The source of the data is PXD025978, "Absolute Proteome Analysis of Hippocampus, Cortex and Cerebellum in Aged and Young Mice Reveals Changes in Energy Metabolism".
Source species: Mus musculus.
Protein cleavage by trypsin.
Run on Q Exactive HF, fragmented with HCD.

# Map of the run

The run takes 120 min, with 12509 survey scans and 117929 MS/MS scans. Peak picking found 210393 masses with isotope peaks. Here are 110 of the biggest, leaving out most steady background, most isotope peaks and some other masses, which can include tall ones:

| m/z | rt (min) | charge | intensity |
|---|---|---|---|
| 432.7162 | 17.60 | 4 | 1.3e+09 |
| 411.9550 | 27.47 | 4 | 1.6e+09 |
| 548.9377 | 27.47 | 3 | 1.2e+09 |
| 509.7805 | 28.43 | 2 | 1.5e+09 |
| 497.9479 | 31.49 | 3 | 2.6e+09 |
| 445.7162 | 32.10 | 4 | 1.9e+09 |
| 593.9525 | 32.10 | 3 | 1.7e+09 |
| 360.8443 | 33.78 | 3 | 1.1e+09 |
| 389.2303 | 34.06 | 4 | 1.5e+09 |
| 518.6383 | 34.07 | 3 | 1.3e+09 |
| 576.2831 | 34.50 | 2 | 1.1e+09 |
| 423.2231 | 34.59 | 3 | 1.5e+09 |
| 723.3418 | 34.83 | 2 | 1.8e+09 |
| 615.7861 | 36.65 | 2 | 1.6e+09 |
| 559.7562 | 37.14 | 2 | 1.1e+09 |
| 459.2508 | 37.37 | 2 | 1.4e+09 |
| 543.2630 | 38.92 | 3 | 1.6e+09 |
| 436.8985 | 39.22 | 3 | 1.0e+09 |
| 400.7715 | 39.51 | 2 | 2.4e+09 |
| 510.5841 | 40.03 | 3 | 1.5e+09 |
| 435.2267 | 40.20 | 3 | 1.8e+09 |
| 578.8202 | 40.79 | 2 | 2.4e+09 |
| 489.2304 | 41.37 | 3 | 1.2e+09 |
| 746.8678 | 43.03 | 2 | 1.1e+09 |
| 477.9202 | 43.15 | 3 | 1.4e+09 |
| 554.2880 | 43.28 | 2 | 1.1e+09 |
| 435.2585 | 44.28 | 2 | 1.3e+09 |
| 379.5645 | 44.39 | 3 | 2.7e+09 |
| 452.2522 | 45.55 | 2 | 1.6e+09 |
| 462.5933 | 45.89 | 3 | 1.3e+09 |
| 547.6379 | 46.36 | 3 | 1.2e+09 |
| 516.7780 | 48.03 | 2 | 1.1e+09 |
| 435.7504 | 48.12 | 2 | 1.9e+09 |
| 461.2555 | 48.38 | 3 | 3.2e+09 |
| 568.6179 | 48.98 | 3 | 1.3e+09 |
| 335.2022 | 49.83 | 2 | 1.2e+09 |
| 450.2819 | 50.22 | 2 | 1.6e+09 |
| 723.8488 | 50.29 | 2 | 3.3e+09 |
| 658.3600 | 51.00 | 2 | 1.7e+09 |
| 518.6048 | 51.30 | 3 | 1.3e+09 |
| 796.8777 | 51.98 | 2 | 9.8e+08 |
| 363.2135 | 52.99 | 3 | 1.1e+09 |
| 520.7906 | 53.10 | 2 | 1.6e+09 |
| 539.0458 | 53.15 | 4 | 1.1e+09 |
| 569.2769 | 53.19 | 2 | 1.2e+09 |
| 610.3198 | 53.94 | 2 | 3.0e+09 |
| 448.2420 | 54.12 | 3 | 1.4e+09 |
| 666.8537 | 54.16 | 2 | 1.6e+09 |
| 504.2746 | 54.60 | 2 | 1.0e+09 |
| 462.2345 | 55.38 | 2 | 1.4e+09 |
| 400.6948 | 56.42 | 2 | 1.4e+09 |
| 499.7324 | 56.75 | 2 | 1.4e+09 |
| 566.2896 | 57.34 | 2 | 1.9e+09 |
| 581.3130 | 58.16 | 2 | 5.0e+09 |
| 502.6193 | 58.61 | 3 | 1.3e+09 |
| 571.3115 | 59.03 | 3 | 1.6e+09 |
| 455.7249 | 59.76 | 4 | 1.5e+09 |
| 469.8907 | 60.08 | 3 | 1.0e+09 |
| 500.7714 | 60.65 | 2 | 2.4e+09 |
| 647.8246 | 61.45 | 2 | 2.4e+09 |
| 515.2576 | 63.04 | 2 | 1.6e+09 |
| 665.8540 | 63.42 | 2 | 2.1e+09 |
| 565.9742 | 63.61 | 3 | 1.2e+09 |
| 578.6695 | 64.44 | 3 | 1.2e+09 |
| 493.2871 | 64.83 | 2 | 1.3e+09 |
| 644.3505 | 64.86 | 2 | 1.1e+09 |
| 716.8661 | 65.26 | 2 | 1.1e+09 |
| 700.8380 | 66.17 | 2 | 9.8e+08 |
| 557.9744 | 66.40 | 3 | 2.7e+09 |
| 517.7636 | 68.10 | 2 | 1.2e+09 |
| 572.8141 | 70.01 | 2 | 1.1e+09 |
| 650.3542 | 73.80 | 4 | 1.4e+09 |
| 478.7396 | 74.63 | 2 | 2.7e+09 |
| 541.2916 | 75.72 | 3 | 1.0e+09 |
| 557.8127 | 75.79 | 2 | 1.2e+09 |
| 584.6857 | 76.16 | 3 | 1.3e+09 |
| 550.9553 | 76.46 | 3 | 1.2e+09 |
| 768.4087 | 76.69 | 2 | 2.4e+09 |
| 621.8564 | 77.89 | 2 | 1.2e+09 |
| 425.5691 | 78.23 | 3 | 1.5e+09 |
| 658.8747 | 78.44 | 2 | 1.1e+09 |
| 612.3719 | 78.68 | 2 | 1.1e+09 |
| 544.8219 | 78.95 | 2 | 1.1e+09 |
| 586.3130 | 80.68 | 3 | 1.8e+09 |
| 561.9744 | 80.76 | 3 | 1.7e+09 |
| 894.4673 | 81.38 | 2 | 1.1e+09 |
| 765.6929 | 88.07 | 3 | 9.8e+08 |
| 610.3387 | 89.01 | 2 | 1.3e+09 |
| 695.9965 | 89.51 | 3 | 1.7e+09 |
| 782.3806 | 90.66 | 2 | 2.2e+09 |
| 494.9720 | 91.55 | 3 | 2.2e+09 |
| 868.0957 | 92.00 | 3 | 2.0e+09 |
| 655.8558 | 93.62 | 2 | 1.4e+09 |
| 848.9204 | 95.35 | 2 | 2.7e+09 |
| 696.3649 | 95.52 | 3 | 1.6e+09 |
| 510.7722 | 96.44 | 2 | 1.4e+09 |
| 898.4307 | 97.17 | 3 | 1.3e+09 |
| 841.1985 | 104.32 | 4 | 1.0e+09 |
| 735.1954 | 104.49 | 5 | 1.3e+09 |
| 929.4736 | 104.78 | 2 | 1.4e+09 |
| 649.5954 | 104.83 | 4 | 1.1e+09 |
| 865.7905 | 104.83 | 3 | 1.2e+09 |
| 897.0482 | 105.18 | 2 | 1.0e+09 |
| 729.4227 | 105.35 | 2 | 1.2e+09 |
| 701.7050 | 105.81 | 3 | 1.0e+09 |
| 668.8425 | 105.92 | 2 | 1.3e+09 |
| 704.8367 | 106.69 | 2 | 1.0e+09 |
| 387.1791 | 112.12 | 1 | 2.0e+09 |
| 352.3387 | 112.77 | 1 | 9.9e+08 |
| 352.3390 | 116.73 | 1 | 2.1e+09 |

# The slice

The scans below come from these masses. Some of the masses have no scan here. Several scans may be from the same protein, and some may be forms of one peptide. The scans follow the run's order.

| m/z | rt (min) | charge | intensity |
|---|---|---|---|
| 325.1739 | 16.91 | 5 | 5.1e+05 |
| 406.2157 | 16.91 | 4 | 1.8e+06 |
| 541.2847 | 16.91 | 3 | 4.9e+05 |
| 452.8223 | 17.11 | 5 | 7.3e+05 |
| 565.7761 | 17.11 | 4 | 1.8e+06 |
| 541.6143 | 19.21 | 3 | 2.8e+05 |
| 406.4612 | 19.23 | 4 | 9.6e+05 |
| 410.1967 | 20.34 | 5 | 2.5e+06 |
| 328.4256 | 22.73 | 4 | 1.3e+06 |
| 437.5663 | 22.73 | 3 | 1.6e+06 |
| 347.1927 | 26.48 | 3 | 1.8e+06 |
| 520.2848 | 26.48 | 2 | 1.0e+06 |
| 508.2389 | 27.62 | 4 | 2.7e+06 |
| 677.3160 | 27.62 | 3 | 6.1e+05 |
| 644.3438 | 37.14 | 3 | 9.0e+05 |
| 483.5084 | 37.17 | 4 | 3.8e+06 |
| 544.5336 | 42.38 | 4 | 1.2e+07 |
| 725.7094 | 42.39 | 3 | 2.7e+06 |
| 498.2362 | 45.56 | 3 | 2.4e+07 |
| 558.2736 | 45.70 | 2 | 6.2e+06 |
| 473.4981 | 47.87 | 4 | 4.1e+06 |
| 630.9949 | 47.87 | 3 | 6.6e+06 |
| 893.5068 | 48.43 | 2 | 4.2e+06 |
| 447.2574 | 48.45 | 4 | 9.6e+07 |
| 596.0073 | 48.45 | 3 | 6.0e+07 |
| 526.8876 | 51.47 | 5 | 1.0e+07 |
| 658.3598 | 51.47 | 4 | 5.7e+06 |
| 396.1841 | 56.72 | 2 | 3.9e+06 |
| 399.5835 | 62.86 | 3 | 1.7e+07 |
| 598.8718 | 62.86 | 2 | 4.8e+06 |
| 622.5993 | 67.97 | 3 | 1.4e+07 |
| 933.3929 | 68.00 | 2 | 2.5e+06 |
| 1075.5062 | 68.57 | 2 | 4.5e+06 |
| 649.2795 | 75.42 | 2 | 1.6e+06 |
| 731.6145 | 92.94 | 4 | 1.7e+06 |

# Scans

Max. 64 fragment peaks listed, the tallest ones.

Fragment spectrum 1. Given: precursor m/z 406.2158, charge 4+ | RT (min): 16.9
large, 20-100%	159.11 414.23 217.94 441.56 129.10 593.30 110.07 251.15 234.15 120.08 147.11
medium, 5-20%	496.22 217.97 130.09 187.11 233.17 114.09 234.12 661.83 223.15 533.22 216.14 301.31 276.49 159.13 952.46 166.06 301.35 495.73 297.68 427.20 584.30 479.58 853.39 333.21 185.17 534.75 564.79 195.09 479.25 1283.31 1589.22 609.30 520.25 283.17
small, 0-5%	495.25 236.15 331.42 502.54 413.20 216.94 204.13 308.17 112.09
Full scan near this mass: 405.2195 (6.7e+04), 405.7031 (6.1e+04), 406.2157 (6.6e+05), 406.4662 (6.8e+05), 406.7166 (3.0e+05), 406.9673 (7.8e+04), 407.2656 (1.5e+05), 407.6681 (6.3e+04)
Putative IDs:
- SVLHGVSDSRNHVSK (0.98)
Source protein: BTB/POZ domain-containing protein 8 (Btbd8, D3YUB6)
What each peak is:
159.11 → a2
414.23 → y7^2
441.56 → y12^3
129.10 → y1-H2O
593.30 → y11^2
110.07 → immonium H
251.15 → int. LH
234.15 → y2
147.11 → y1
130.09 → y1-NH3
187.11 → b2
661.83 → y12^2
223.15 → int. LH-CO
216.14 → y2-H2O
276.49 → y7^3
584.30 → y11-H2O^2
479.58 → y13^3 M+1
333.21 → y3
564.79 → y10^2
195.09 → int. HG
479.25 → y13^3
331.42 → y12^4
308.17 → int. LHG
112.09 → immonium R-NH3

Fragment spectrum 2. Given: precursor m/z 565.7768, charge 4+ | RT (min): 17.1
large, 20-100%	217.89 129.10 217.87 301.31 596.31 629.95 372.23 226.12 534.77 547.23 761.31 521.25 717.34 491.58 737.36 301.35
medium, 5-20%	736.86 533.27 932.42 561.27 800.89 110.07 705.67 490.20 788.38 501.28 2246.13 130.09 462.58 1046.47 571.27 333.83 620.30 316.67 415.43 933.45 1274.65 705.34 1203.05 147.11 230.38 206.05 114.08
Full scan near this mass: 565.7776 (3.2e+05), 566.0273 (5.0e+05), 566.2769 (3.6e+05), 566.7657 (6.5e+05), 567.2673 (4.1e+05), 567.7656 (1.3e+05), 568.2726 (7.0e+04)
Putative IDs:
- MRSDGLGASGHASSTNRNSINK (0.90)
Source protein: BTB/POZ domain-containing protein 8 (Btbd8, D3YUB6)
What each peak is:
129.10 → y1-H2O
596.31 → y11^2
547.23 → b5
717.34 → b7
491.58 → y14^3
737.36 → y14^2 M+1
736.86 → y14^2
932.42 → b10
561.27 → precursor-H2O^4
800.89 → y16^2
110.07 → immonium H
705.67 → b21^3 M+1
490.20 → b4
788.38 → b8
130.09 → y1-NH3
462.58 → y13^3
705.34 → b21^3
147.11 → y1

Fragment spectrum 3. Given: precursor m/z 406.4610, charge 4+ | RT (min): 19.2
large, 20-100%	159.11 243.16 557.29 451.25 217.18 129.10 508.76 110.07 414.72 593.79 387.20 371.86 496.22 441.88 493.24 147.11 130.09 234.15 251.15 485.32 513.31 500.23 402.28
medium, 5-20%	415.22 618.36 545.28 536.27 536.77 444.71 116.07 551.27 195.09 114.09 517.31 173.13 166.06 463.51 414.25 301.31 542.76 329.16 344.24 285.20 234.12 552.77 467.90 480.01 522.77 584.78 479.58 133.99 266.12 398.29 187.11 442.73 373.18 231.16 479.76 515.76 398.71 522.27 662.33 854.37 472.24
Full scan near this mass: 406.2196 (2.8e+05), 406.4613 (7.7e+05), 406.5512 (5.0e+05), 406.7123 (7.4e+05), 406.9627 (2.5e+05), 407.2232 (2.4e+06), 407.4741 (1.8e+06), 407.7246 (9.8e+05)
Relative to scan 1, the neutral mass is about 0.98 Da heavier. Recurring here: scan 1's b2, y1 and y2. Moved by the same mass, divided by the ion's charge: that scan's y7^2 to 414.72, y11^2 to 593.79, y12^2 to 662.33, y12^3 to 441.88, y13^3 to 479.58.
Putative IDs:
- SVLHGVSDSRN(deam)HVSK (0.90)
Source protein: BTB/POZ domain-containing protein 8 (Btbd8, D3YUB6)
What each peak is:
159.11 → a2
129.10 → y1-H2O
110.07 → immonium H
414.72 → y7^2
593.79 → y11^2
441.88 → y12^3
147.11 → y1
130.09 → y1-NH3
234.15 → y2
584.78 → y11-H2O^2
479.58 → y13^3
187.11 → b2
515.76 → y9^2
662.33 → y12^2
472.24 → y8^2

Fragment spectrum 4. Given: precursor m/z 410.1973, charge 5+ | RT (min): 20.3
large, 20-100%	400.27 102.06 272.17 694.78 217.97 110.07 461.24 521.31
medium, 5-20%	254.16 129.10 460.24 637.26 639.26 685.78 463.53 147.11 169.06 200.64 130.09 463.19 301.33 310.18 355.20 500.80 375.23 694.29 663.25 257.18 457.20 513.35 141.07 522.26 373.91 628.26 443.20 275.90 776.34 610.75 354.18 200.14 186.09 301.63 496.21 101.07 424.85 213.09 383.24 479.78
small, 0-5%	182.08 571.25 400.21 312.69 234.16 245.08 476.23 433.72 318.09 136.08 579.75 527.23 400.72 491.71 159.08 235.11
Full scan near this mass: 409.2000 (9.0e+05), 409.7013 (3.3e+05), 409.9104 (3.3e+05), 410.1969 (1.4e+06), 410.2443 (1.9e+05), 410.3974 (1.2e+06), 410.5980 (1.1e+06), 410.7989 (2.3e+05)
Putative IDs:
- QGGGDHQIHSASDDEIPRK (0.60)
Source protein: BTB/POZ domain-containing protein 8 (Btbd8, D3YUB6), if the peptide is right
What each peak is:
400.27 → y3
102.06 → immonium E
694.78 → b14-NH3^2
110.07 → immonium H
254.16 → int. PR
129.10 → y1-H2O
637.26 → b13-NH3^2
147.11 → y1
169.06 → b2-NH3
200.64 → y3^2
130.09 → y1-NH3
694.29 → b14-H2O^2
663.25 → b7-NH3
257.18 → y4^2
457.20 → b9-NH3^2
513.35 → y4
141.07 → int. SA-H2O
776.34 → b8-NH3
186.09 → b2
101.07 → a1
383.24 → y3-NH3
312.69 → y5-H2O^2
245.08 → int. DE
318.09 → int. SDD
579.75 → b12-NH3^2
159.08 → int. SA

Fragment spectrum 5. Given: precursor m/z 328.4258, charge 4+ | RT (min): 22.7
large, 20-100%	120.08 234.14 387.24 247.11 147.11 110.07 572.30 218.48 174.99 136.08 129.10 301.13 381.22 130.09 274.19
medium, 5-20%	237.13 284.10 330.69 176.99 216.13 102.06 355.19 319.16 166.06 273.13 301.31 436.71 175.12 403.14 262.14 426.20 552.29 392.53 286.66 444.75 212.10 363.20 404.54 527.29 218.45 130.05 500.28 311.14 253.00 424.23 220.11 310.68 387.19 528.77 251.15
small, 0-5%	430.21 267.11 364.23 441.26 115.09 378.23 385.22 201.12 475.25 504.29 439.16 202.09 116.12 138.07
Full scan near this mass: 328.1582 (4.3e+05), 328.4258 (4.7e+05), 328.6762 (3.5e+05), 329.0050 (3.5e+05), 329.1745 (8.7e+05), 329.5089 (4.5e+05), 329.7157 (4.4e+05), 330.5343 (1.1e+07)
Putative IDs:
- VHEGDLRTEVR (0.99)
Source protein: BTB/POZ domain-containing protein 8 (Btbd8, D3YUB6)
What each peak is:
387.24 → y6^2
110.07 → immonium H
274.19 → y2
237.13 → b2
330.69 → y5^2
102.06 → immonium E
175.12 → y1
444.75 → y7^2
212.10 → b4^2
404.54 → y10^3
528.77 → y9-H2O^2
378.23 → y6-H2O^2
385.22 → y3-H2O

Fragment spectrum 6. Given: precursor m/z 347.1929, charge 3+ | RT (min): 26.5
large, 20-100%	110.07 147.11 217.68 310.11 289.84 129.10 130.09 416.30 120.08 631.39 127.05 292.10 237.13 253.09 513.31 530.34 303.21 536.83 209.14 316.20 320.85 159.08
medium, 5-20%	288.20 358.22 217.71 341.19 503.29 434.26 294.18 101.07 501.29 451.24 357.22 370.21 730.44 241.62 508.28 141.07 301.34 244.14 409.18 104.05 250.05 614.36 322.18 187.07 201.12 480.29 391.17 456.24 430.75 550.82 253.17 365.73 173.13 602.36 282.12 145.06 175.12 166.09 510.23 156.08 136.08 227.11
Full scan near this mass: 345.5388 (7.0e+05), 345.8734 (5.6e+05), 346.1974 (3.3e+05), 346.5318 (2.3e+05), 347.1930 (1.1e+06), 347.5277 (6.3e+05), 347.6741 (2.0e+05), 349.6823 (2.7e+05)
Putative IDs:
- GDHVTNLRK (0.99)
Source protein: Ferritin heavy chain (Fth1, P09528)
What each peak is:
110.07 → immonium H
147.11 → y1
310.11 → b3
289.84 → y7^3
129.10 → y1-H2O
130.09 → y1-NH3
416.30 → y3
631.39 → y5
292.10 → b3-H2O
237.13 → int. HV
253.09 → int. DH
513.31 → y4-NH3
530.34 → y4
303.21 → y2
209.14 → int. HV-CO
316.20 → y5^2
341.19 → precursor-H2O^3
434.26 → y7^2
357.22 → y6-NH3^2
409.18 → b4
614.36 → y5-NH3
201.12 → int. VT
391.17 → b4-H2O
365.73 → y6^2
173.13 → int. VT-CO
282.12 → a3
145.06 → a2
510.23 → b5

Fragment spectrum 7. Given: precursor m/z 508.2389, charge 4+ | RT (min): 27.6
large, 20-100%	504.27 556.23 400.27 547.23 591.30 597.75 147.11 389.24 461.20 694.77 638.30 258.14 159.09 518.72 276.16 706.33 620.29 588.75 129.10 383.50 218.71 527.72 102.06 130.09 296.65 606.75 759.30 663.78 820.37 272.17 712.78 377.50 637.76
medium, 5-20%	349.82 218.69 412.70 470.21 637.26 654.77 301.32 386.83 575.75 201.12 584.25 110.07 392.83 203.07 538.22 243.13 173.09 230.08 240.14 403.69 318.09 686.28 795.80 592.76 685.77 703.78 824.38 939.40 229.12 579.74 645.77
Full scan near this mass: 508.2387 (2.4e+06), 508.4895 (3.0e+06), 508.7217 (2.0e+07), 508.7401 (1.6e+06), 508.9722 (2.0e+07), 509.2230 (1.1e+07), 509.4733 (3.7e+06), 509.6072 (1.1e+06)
Putative IDs:
- (pyro)-QGGGDHQIHSASDDEIPRK (0.90)
Source protein: BTB/POZ domain-containing protein 8 (Btbd8, D3YUB6)
What each peak is:
400.27 → y3
147.11 → y1
694.77 → b14^2
129.10 → y1-H2O
527.72 → b11-NH3^2
102.06 → immonium E
130.09 → y1-NH3
759.30 → b15^2
637.76 → b13^2 M+1
637.26 → b13^2
110.07 → immonium H
686.28 → b14-H2O^2 M+1
685.77 → b14-H2O^2
579.74 → b12^2
Apparently also in the isolation window: EAGRSHWDDGTNDSDLEK/4 at m/z 508.72, with y2 276.16, y3 389.24, y4 504.27, y5 591.30, b6 638.30, y6 706.33, y7 820.37, b7 824.38

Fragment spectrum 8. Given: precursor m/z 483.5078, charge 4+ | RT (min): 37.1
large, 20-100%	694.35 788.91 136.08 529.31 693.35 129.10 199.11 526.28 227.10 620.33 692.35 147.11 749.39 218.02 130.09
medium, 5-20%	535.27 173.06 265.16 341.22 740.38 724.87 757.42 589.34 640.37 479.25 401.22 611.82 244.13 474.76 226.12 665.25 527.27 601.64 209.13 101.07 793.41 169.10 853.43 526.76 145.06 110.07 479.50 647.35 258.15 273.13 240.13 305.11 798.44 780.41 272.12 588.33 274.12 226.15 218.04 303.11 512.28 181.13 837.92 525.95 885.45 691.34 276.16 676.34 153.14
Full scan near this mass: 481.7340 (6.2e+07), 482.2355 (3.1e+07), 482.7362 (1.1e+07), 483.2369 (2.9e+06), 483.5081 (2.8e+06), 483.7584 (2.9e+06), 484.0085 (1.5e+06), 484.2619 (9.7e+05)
Putative IDs:
- KPEPWSRSTIGYPREK (0.99)
Source protein: BTB/POZ domain-containing protein 8 (Btbd8, D3YUB6)
What each peak is:
788.91 → y13^2
136.08 → immonium Y
529.31 → y4
693.35 → b12-NH3^2
129.10 → y1-H2O
199.11 → int. PE-CO
526.28 → y13^3
227.10 → int. PE
620.33 → b11^2
147.11 → y1
749.39 → y6
130.09 → y1-NH3
535.27 → b9^2
265.16 → y4^2
740.38 → y12^2
479.25 → precursor-NH3^4
611.82 → b11-NH3^2
527.27 → int. PWSR
601.64 → y15^3
209.13 → b2-NH3
169.10 → b3-H2O^2
853.43 → y14^2
526.76 → b9-NH3^2
479.50 → precursor-NH3^4 M+1
647.35 → y11^2
258.15 → y2-H2O
780.41 → y13-NH3^2
274.12 → int. WS
226.15 → b2
512.28 → y4-NH3
276.16 → y2

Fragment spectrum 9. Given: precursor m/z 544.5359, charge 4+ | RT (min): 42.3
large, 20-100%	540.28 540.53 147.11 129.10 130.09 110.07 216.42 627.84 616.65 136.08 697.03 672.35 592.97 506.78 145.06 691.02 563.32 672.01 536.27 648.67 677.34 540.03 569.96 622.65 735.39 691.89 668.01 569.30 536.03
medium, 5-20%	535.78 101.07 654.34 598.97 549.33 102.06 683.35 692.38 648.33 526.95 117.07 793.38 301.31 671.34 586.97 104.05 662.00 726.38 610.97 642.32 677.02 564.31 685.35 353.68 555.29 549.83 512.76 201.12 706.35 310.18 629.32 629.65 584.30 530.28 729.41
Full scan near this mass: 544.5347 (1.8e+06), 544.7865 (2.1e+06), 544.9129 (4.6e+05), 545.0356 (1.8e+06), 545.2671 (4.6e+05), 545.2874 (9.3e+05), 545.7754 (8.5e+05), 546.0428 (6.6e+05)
Putative IDs:
- RELRSELAGIEQSHTSAYK (0.99)
Source protein: BTB/POZ domain-containing protein 8 (Btbd8, D3YUB6)
What each peak is:
540.28 → precursor-NH3^4
540.53 → precursor-NH3^4 M+1
147.11 → y1
129.10 → y1-H2O
130.09 → y1-NH3
110.07 → immonium H
627.84 → b11^2
136.08 → immonium Y
592.97 → y16^3
506.78 → b9^2
563.32 → b10^2
536.27 → b14^3
540.03 → precursor-H2O^4
569.96 → b15^3
622.65 → b17^3
735.39 → b13^2
569.30 → y5
101.07 → immonium Q
598.97 → b16^3
102.06 → immonium E
683.35 → b12-NH3^2
793.38 → y7
726.38 → b13-H2O^2
677.02 → b18^3
353.68 → y6^2
706.35 → y6
310.18 → y2

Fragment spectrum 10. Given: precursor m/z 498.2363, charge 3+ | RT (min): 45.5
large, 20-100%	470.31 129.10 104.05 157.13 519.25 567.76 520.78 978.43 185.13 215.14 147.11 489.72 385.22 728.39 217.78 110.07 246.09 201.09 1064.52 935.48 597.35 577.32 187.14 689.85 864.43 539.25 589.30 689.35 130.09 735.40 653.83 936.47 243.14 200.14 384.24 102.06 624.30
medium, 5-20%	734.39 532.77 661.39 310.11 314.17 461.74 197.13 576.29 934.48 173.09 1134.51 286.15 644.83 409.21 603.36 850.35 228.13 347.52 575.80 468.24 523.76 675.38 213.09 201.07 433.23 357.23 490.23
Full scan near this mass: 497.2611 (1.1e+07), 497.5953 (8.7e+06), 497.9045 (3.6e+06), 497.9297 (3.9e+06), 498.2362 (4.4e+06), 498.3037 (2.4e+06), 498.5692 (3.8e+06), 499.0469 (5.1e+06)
Putative IDs: no confident match

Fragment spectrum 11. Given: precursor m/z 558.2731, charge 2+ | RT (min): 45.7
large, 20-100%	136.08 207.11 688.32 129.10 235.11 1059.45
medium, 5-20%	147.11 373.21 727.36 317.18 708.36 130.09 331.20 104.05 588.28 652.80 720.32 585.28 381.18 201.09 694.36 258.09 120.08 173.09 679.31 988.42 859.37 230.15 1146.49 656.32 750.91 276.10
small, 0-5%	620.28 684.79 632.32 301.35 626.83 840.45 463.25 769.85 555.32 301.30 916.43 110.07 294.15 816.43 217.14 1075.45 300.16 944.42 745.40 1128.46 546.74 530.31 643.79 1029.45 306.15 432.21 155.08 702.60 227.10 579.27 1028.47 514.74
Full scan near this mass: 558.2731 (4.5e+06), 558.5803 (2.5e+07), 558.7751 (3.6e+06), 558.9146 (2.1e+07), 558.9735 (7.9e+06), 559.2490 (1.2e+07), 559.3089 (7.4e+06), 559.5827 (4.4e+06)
Putative IDs:
- GSMIAAPDPEK (0.99)
Source protein: Alpha-mannosidase 2C1 (Man2c1, Q91W89)
What each peak is:
129.10 → y1-H2O
147.11 → y1
373.21 → y3
727.36 → y7
130.09 → y1-NH3
104.05 → immonium M
585.28 → y5
258.09 → b3-H2O
656.32 → y6
276.10 → b3
840.45 → y8

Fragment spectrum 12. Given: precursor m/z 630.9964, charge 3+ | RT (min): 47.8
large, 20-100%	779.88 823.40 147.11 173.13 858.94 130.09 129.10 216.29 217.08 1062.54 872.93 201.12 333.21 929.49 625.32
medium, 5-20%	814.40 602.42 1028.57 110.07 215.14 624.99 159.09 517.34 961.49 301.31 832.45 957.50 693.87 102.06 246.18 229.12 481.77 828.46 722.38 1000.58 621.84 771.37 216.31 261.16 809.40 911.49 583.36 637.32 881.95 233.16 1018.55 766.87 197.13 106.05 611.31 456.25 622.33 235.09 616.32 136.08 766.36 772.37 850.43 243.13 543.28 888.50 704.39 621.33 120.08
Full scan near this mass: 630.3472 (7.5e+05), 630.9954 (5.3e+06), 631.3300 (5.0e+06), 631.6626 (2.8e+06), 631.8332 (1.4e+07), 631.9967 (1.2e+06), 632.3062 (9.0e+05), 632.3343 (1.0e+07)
Putative IDs:
- RLELACQDRSTLGDSVK (0.99)
Source protein: BTB/POZ domain-containing protein 8 (Btbd8, D3YUB6)
What each peak is:
779.88 → b14^2
823.40 → b15^2
147.11 → y1
858.94 → y16-H2O^2
130.09 → y1-NH3
129.10 → y1-H2O
872.93 → b16^2
333.21 → y3
625.32 → precursor-NH3^3
814.40 → b15-H2O^2
215.14 → int. TL
624.99 → precursor-H2O^3
693.87 → b12^2
102.06 → immonium E
246.18 → y2
481.77 → y9^2
722.38 → b13^2
771.37 → b14-NH3^2
583.36 → b5
637.32 → b11^2
197.13 → int. TL-H2O
243.13 → int. LE
543.28 → b9^2

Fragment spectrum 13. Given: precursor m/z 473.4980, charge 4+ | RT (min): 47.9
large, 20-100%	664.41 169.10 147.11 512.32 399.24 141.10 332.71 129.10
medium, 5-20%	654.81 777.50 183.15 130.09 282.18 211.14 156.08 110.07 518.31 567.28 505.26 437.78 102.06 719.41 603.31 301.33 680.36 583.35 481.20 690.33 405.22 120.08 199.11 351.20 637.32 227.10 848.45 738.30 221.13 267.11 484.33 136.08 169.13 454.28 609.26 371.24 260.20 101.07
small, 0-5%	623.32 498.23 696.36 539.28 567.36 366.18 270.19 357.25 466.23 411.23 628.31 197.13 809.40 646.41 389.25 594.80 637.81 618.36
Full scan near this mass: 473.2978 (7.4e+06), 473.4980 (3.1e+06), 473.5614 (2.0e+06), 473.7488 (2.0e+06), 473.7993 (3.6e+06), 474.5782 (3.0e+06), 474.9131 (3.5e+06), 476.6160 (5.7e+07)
The same neutral mass as scan 12, in a different charge state and at about the same time. The peaks in common include that scan's b5, b11^2 and y1.
Putative IDs:
- RLELACQDRSTLGDSVK (0.99)
Source protein: BTB/POZ domain-containing protein 8 (Btbd8, D3YUB6)
What each peak is:
147.11 → y1
512.32 → b4
399.24 → b3
129.10 → y1-H2O
654.81 → y12^2
130.09 → y1-NH3
505.26 → y5
102.06 → immonium E
603.31 → y11^2
583.35 → b5
690.33 → y13^2
637.32 → b11^2
371.24 → a3
101.07 → immonium Q
539.28 → y10^2
270.19 → b2
628.31 → b11-H2O^2
594.80 → y11-NH3^2
Apparently also in the isolation window: HEVDQELTDGFK/3 at m/z 473.22, with b2 267.11, y3 351.20, b3 366.18, y4 466.23, b4 481.20, y5 567.28, y6 680.36, b6 738.30, y7 809.40

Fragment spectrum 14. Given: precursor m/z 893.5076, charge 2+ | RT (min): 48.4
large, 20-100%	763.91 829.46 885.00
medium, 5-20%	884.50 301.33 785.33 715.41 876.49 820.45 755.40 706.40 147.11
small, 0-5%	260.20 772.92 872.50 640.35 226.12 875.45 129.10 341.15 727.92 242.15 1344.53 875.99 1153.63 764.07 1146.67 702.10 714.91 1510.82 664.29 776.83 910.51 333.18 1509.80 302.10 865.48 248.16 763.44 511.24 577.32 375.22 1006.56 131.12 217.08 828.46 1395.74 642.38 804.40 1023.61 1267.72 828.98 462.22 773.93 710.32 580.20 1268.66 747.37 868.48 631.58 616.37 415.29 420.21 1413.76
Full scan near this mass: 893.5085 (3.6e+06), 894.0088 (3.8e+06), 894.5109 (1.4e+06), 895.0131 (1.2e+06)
Putative IDs:
- LQNQRGGRIFLQDIK (0.99)
Source protein: Ferritin heavy chain (Fth1, P09528)
What each peak is:
763.91 → b13^2
885.00 → precursor-NH3^2
884.50 → precursor-H2O^2
820.45 → b14^2
755.40 → b13-NH3^2
706.40 → b12^2
147.11 → y1
260.20 → y2
772.92 → y13^2
640.35 → b5
129.10 → y1-H2O
242.15 → b2
1153.63 → b10-NH3
1146.67 → y10
910.51 → b8
1509.80 → b13-NH3
763.44 → y6
577.32 → b10-NH3^2
375.22 → y3
1006.56 → b9-NH3
828.46 → y14-NH3^2
642.38 → b11^2
616.37 → y5

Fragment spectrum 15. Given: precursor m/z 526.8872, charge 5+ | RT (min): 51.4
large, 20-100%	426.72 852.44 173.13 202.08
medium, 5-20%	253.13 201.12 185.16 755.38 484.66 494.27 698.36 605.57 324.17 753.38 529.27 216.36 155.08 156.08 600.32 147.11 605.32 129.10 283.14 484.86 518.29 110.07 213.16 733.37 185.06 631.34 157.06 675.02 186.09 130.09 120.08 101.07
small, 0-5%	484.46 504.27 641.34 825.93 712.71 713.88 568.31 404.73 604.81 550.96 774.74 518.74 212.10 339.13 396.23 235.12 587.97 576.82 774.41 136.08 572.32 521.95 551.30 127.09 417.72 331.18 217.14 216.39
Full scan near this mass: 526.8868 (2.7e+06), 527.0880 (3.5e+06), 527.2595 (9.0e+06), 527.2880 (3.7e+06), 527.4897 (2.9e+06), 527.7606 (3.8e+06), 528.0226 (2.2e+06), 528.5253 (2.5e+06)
Putative IDs:
- VLPGQIMLQSHASQRPSKPEVAEK (0.90)
Source protein: BTB/POZ domain-containing protein 8 (Btbd8, D3YUB6)
What each peak is:
185.16 → a2
484.66 → y22^5 M+1
147.11 → y1
129.10 → y1-H2O
484.86 → y22^5 M+2
110.07 → immonium H
213.16 → b2
631.34 → y17^3
675.02 → y18^3
130.09 → y1-NH3
101.07 → immonium Q
484.46 → y22^5
825.93 → y15^2
712.71 → y19^3
713.88 → y13^2
550.96 → y15^3
774.41 → y21^3
521.95 → y14^3

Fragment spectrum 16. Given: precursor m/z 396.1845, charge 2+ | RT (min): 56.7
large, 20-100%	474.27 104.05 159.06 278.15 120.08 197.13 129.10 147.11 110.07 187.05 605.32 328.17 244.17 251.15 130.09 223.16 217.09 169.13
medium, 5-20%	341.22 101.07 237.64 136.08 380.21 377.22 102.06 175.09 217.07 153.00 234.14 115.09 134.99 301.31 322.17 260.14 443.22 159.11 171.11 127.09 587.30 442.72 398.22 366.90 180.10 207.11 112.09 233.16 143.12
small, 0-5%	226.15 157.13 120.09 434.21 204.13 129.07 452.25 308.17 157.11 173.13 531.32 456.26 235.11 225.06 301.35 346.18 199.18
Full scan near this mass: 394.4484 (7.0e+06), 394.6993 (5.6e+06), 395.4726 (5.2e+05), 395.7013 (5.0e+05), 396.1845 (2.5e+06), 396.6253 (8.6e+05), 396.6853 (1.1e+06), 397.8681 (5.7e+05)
Putative IDs: no reliable match

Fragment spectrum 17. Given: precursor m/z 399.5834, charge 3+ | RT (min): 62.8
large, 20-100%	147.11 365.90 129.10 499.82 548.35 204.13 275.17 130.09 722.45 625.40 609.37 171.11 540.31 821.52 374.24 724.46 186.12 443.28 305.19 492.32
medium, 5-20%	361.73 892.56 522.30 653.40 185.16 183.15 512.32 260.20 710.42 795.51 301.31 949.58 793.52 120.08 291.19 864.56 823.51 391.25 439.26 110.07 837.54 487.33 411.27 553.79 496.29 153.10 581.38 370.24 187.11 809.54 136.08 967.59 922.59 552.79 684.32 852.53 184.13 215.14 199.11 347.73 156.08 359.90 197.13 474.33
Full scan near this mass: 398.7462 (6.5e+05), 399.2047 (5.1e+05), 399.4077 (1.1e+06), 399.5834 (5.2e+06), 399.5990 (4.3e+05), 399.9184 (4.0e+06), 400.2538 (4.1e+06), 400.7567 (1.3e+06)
Putative IDs:
- TPIRLELVAGK (0.99)
Source protein: CDGSH iron-sulfur domain-containing protein 3, mitochondrial (Cisd3, B1AR13)
What each peak is:
147.11 → y1
365.90 → y10^3
129.10 → y1-H2O
499.82 → y9^2
548.35 → y10^2
204.13 → y2
275.17 → y3
130.09 → y1-NH3
722.45 → int. PIRLEL
609.37 → int. PIRLE
171.11 → a2
374.24 → y4
186.12 → y2-H2O
443.28 → y8^2
512.32 → int. IRLE
710.42 → b6
795.51 → a7
291.19 → b5^2
823.51 → b7
487.33 → y5
581.38 → b5
187.11 → y2-NH3
199.11 → b2

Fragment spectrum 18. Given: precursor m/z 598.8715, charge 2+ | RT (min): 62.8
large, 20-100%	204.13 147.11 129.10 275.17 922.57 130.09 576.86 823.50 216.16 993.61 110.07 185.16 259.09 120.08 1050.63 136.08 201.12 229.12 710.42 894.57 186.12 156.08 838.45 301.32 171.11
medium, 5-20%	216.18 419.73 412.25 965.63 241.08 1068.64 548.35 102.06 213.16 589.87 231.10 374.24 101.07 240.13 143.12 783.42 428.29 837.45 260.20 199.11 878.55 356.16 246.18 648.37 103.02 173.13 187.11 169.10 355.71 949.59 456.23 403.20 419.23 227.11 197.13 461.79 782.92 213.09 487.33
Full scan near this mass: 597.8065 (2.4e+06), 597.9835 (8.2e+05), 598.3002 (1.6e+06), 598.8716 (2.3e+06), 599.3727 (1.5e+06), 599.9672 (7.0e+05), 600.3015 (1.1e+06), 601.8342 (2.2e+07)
Same neutral mass as scan 17, in a different charge state and at about the same time. Shared peaks include that scan's b6, b7, y1, y2, y3, y4, y5 and y10^2.
Putative IDs:
- TPIRLELVAGK (0.99)
Source protein: CDGSH iron-sulfur domain-containing protein 3, mitochondrial (Cisd3, B1AR13)
What each peak is:
204.13 → y2
147.11 → y1
129.10 → y1-H2O
275.17 → y3
922.57 → b8
130.09 → y1-NH3
823.50 → b7
993.61 → b9
185.16 → int. LV-CO
1050.63 → b10
710.42 → b6
894.57 → a8
186.12 → y2-H2O
171.11 → a2
412.25 → b7^2
548.35 → y10^2
102.06 → immonium E
213.16 → int. LV
589.87 → precursor-H2O^2
374.24 → y4
199.11 → b2
187.11 → y2-NH3
355.71 → b6^2
461.79 → b8^2
487.33 → y5

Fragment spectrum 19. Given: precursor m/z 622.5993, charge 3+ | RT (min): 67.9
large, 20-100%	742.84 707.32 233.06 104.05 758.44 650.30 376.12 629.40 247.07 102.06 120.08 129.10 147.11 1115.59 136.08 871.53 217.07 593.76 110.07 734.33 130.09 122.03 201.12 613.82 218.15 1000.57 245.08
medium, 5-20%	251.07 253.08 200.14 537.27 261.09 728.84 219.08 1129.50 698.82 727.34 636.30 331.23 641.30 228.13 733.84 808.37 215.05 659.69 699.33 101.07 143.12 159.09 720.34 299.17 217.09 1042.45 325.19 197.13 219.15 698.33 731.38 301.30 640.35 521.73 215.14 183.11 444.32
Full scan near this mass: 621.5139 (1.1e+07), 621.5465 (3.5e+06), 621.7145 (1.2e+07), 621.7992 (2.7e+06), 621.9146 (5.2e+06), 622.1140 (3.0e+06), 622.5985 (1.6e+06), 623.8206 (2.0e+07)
Putative IDs:
- KPDRDDWESGLNAMEC (0.99)
Source protein: Ferritin heavy chain (Fth1, P09528)
What each peak is:
742.84 → b13^2
707.32 → b12^2
233.06 → y2-H2O
104.05 → immonium M
650.30 → b11^2
102.06 → immonium E
593.76 → b10^2
734.33 → b13-NH3^2
122.03 → y1
251.07 → y2
200.14 → int. LN-CO
261.09 → int. ME
1129.50 → b9
698.82 → b12-NH3^2
727.34 → b6
641.30 → b11-H2O^2
228.13 → int. LN
733.84 → b13-H2O^2
808.37 → b14^2
159.09 → immonium W
299.17 → int. LNA
1042.45 → b8
521.73 → b8^2

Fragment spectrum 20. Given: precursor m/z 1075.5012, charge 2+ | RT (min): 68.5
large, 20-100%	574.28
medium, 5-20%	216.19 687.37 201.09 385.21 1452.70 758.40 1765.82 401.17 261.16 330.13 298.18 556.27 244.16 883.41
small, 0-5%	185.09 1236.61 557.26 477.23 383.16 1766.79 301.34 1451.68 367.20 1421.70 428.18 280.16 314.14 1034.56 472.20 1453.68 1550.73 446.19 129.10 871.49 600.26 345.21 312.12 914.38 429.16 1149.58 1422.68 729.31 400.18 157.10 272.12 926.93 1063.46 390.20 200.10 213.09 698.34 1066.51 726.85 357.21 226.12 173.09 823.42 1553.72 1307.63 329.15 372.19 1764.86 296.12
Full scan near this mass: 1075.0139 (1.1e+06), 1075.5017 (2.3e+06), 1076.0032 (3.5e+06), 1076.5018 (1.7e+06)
Putative IDs:
- AEEAAQENASDYLAIPSENK (0.99)
Source protein: Sodium channel regulatory subunit beta-3 (Scn3b, Q8BHK2)
What each peak is:
574.28 → y5
687.37 → y6
201.09 → b2
758.40 → y7
401.17 → b4
261.16 → y2
330.13 → b3
298.18 → int. IPS
556.27 → y5-H2O
185.09 → int. PS
1236.61 → y11
557.26 → y5-NH3
477.23 → y4
383.16 → b4-H2O
1421.70 → y13
428.18 → int. PSEN
280.16 → int. IPS-H2O
314.14 → int. PSE
1034.56 → y9
472.20 → b5
1550.73 → y14
129.10 → y1-H2O
871.49 → y8
600.26 → b6
312.12 → b3-H2O
914.38 → b9
1149.58 → y10
729.31 → b7
400.18 → int. EAAQ
157.10 → int. PS-CO
272.12 → int. EAA
390.20 → y3
200.10 → int. AQ
1066.51 → precursor-H2O^2
173.09 → a2
1307.63 → y12
329.15 → int. AQE
372.19 → y3-H2O
296.12 → int. PSE-H2O

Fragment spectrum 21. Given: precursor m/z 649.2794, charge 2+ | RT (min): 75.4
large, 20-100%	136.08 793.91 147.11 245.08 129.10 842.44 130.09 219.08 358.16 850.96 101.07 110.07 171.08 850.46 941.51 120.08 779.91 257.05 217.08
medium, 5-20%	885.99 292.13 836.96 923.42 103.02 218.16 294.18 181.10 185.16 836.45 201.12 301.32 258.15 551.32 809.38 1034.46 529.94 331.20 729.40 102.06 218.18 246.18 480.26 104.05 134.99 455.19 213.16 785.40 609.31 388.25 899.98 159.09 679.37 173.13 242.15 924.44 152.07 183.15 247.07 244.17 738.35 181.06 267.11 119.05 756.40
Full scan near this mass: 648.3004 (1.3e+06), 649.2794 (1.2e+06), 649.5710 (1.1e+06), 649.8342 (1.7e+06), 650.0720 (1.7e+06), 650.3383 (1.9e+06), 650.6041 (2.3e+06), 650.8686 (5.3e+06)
Putative IDs: no peptide assigned
Several fragments fit a peptide of similar m/z: DELVYQYLQK/2 at m/z 649.84, with y1 147.11, b2 245.08, b3 358.16, y3 388.25, y4 551.32, y5 679.37, y6 842.44, y7 941.51

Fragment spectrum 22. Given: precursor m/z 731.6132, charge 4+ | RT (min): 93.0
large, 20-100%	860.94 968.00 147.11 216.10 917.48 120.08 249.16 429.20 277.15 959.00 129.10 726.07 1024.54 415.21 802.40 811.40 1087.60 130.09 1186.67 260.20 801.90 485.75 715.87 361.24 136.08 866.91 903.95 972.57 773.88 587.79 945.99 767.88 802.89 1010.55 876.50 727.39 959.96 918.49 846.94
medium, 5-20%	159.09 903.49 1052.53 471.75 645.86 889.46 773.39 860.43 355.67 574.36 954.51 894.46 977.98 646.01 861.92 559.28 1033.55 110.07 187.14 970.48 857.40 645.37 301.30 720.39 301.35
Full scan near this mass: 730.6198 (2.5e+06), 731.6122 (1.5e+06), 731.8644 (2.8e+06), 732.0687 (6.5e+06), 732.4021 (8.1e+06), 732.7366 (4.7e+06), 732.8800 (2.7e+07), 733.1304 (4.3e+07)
Putative IDs:
- GRTNHSGFLFGFGDGGGGPTQTMLDRLK (0.90)
Source protein: Alpha-mannosidase 2C1 (Man2c1, Q91W89)
What each peak is:
147.11 → y1
120.08 → immonium F
429.20 → b8^2
129.10 → y1-H2O
802.40 → y16^2 M+1
1087.60 → y9-H2O
130.09 → y1-NH3
260.20 → y2
801.90 → y16^2
485.75 → b9^2
715.87 → y14^2
903.95 → y18^2
773.88 → y15^2 M+1
587.79 → b11^2
876.50 → y7
773.39 → y15^2
355.67 → b7^2
559.28 → b10^2
110.07 → immonium H
970.48 → b9
857.40 → b8

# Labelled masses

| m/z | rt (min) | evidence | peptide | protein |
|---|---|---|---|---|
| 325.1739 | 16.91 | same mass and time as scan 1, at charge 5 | SVLHGVSDSRNHVSK | Btbd8 |
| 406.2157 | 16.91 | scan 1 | SVLHGVSDSRNHVSK | Btbd8 |
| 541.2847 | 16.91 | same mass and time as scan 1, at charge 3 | SVLHGVSDSRNHVSK | Btbd8 |
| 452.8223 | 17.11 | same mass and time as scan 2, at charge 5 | MRSDGLGASGHASSTNRNSINK | Btbd8 |
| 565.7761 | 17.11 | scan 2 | MRSDGLGASGHASSTNRNSINK | Btbd8 |
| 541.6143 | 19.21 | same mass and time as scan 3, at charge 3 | SVLHGVSDSRN(deam)HVSK | Btbd8 |
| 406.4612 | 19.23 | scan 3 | SVLHGVSDSRN(deam)HVSK | Btbd8 |
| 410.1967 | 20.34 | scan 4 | QGGGDHQIHSASDDEIPRK (uncertain) | Btbd8, if the peptide is right |
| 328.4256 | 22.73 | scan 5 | VHEGDLRTEVR | Btbd8 |
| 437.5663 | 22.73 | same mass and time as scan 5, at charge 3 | VHEGDLRTEVR | Btbd8 |
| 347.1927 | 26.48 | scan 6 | GDHVTNLRK | Fth1 |
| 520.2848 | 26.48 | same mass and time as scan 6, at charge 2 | GDHVTNLRK | Fth1 |
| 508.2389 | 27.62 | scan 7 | (pyro)-QGGGDHQIHSASDDEIPRK | Btbd8 |
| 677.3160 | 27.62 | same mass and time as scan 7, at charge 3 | (pyro)-QGGGDHQIHSASDDEIPRK | Btbd8 |
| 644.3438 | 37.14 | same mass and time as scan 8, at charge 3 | KPEPWSRSTIGYPREK | Btbd8 |
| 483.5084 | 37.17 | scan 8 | KPEPWSRSTIGYPREK | Btbd8 |
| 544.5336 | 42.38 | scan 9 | RELRSELAGIEQSHTSAYK | Btbd8 |
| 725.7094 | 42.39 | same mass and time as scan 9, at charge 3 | RELRSELAGIEQSHTSAYK | Btbd8 |
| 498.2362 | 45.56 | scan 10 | no label | - |
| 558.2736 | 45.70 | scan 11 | GSMIAAPDPEK | Man2c1 |
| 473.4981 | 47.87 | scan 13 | RLELACQDRSTLGDSVK | Btbd8 |
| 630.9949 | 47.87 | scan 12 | RLELACQDRSTLGDSVK | Btbd8 |
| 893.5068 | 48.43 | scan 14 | LQNQRGGRIFLQDIK | Fth1 |
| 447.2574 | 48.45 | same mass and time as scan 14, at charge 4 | LQNQRGGRIFLQDIK | Fth1 |
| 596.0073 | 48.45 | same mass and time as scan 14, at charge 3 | LQNQRGGRIFLQDIK | Fth1 |
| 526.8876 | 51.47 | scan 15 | VLPGQIMLQSHASQRPSKPEVAEK | Btbd8 |
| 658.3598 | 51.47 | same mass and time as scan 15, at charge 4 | VLPGQIMLQSHASQRPSKPEVAEK | Btbd8 |
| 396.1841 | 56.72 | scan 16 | no label | - |
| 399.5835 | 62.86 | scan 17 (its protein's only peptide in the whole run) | TPIRLELVAGK | Cisd3 (rests on one peptide) |
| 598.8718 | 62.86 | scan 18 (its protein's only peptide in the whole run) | TPIRLELVAGK | Cisd3 (rests on one peptide) |
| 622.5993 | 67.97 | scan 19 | KPDRDDWESGLNAMEC | Fth1 |
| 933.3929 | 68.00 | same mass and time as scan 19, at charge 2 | KPDRDDWESGLNAMEC | Fth1 |
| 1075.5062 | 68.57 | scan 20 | AEEAAQENASDYLAIPSENK | Scn3b |
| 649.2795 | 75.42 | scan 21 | no label | - |
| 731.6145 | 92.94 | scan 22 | GRTNHSGFLFGFGDGGGGPTQTMLDRLK | Man2c1 |

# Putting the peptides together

- Scans 1, 2, 3, 5, 7, 8, 9, 12, 13 and 15: 8 peptides of BTB/POZ domain-containing protein 8 (Btbd8, D3YUB6). These scans cover residues 578-599, 925-963, 1002-1037, 1272-1282 and 1286-1320 of its 1751 residues. Scan 4 may belong here too.
- Scans 6, 14 and 19: 3 peptides of Ferritin heavy chain (Fth1, P09528). These scans cover residues 73-103 and 150-158 of its 182 residues.
- Scans 11 and 22: 2 peptides of Alpha-mannosidase 2C1 (Man2c1, Q91W89). These scans cover residues 158-168 and 449-476 of its 1039 residues.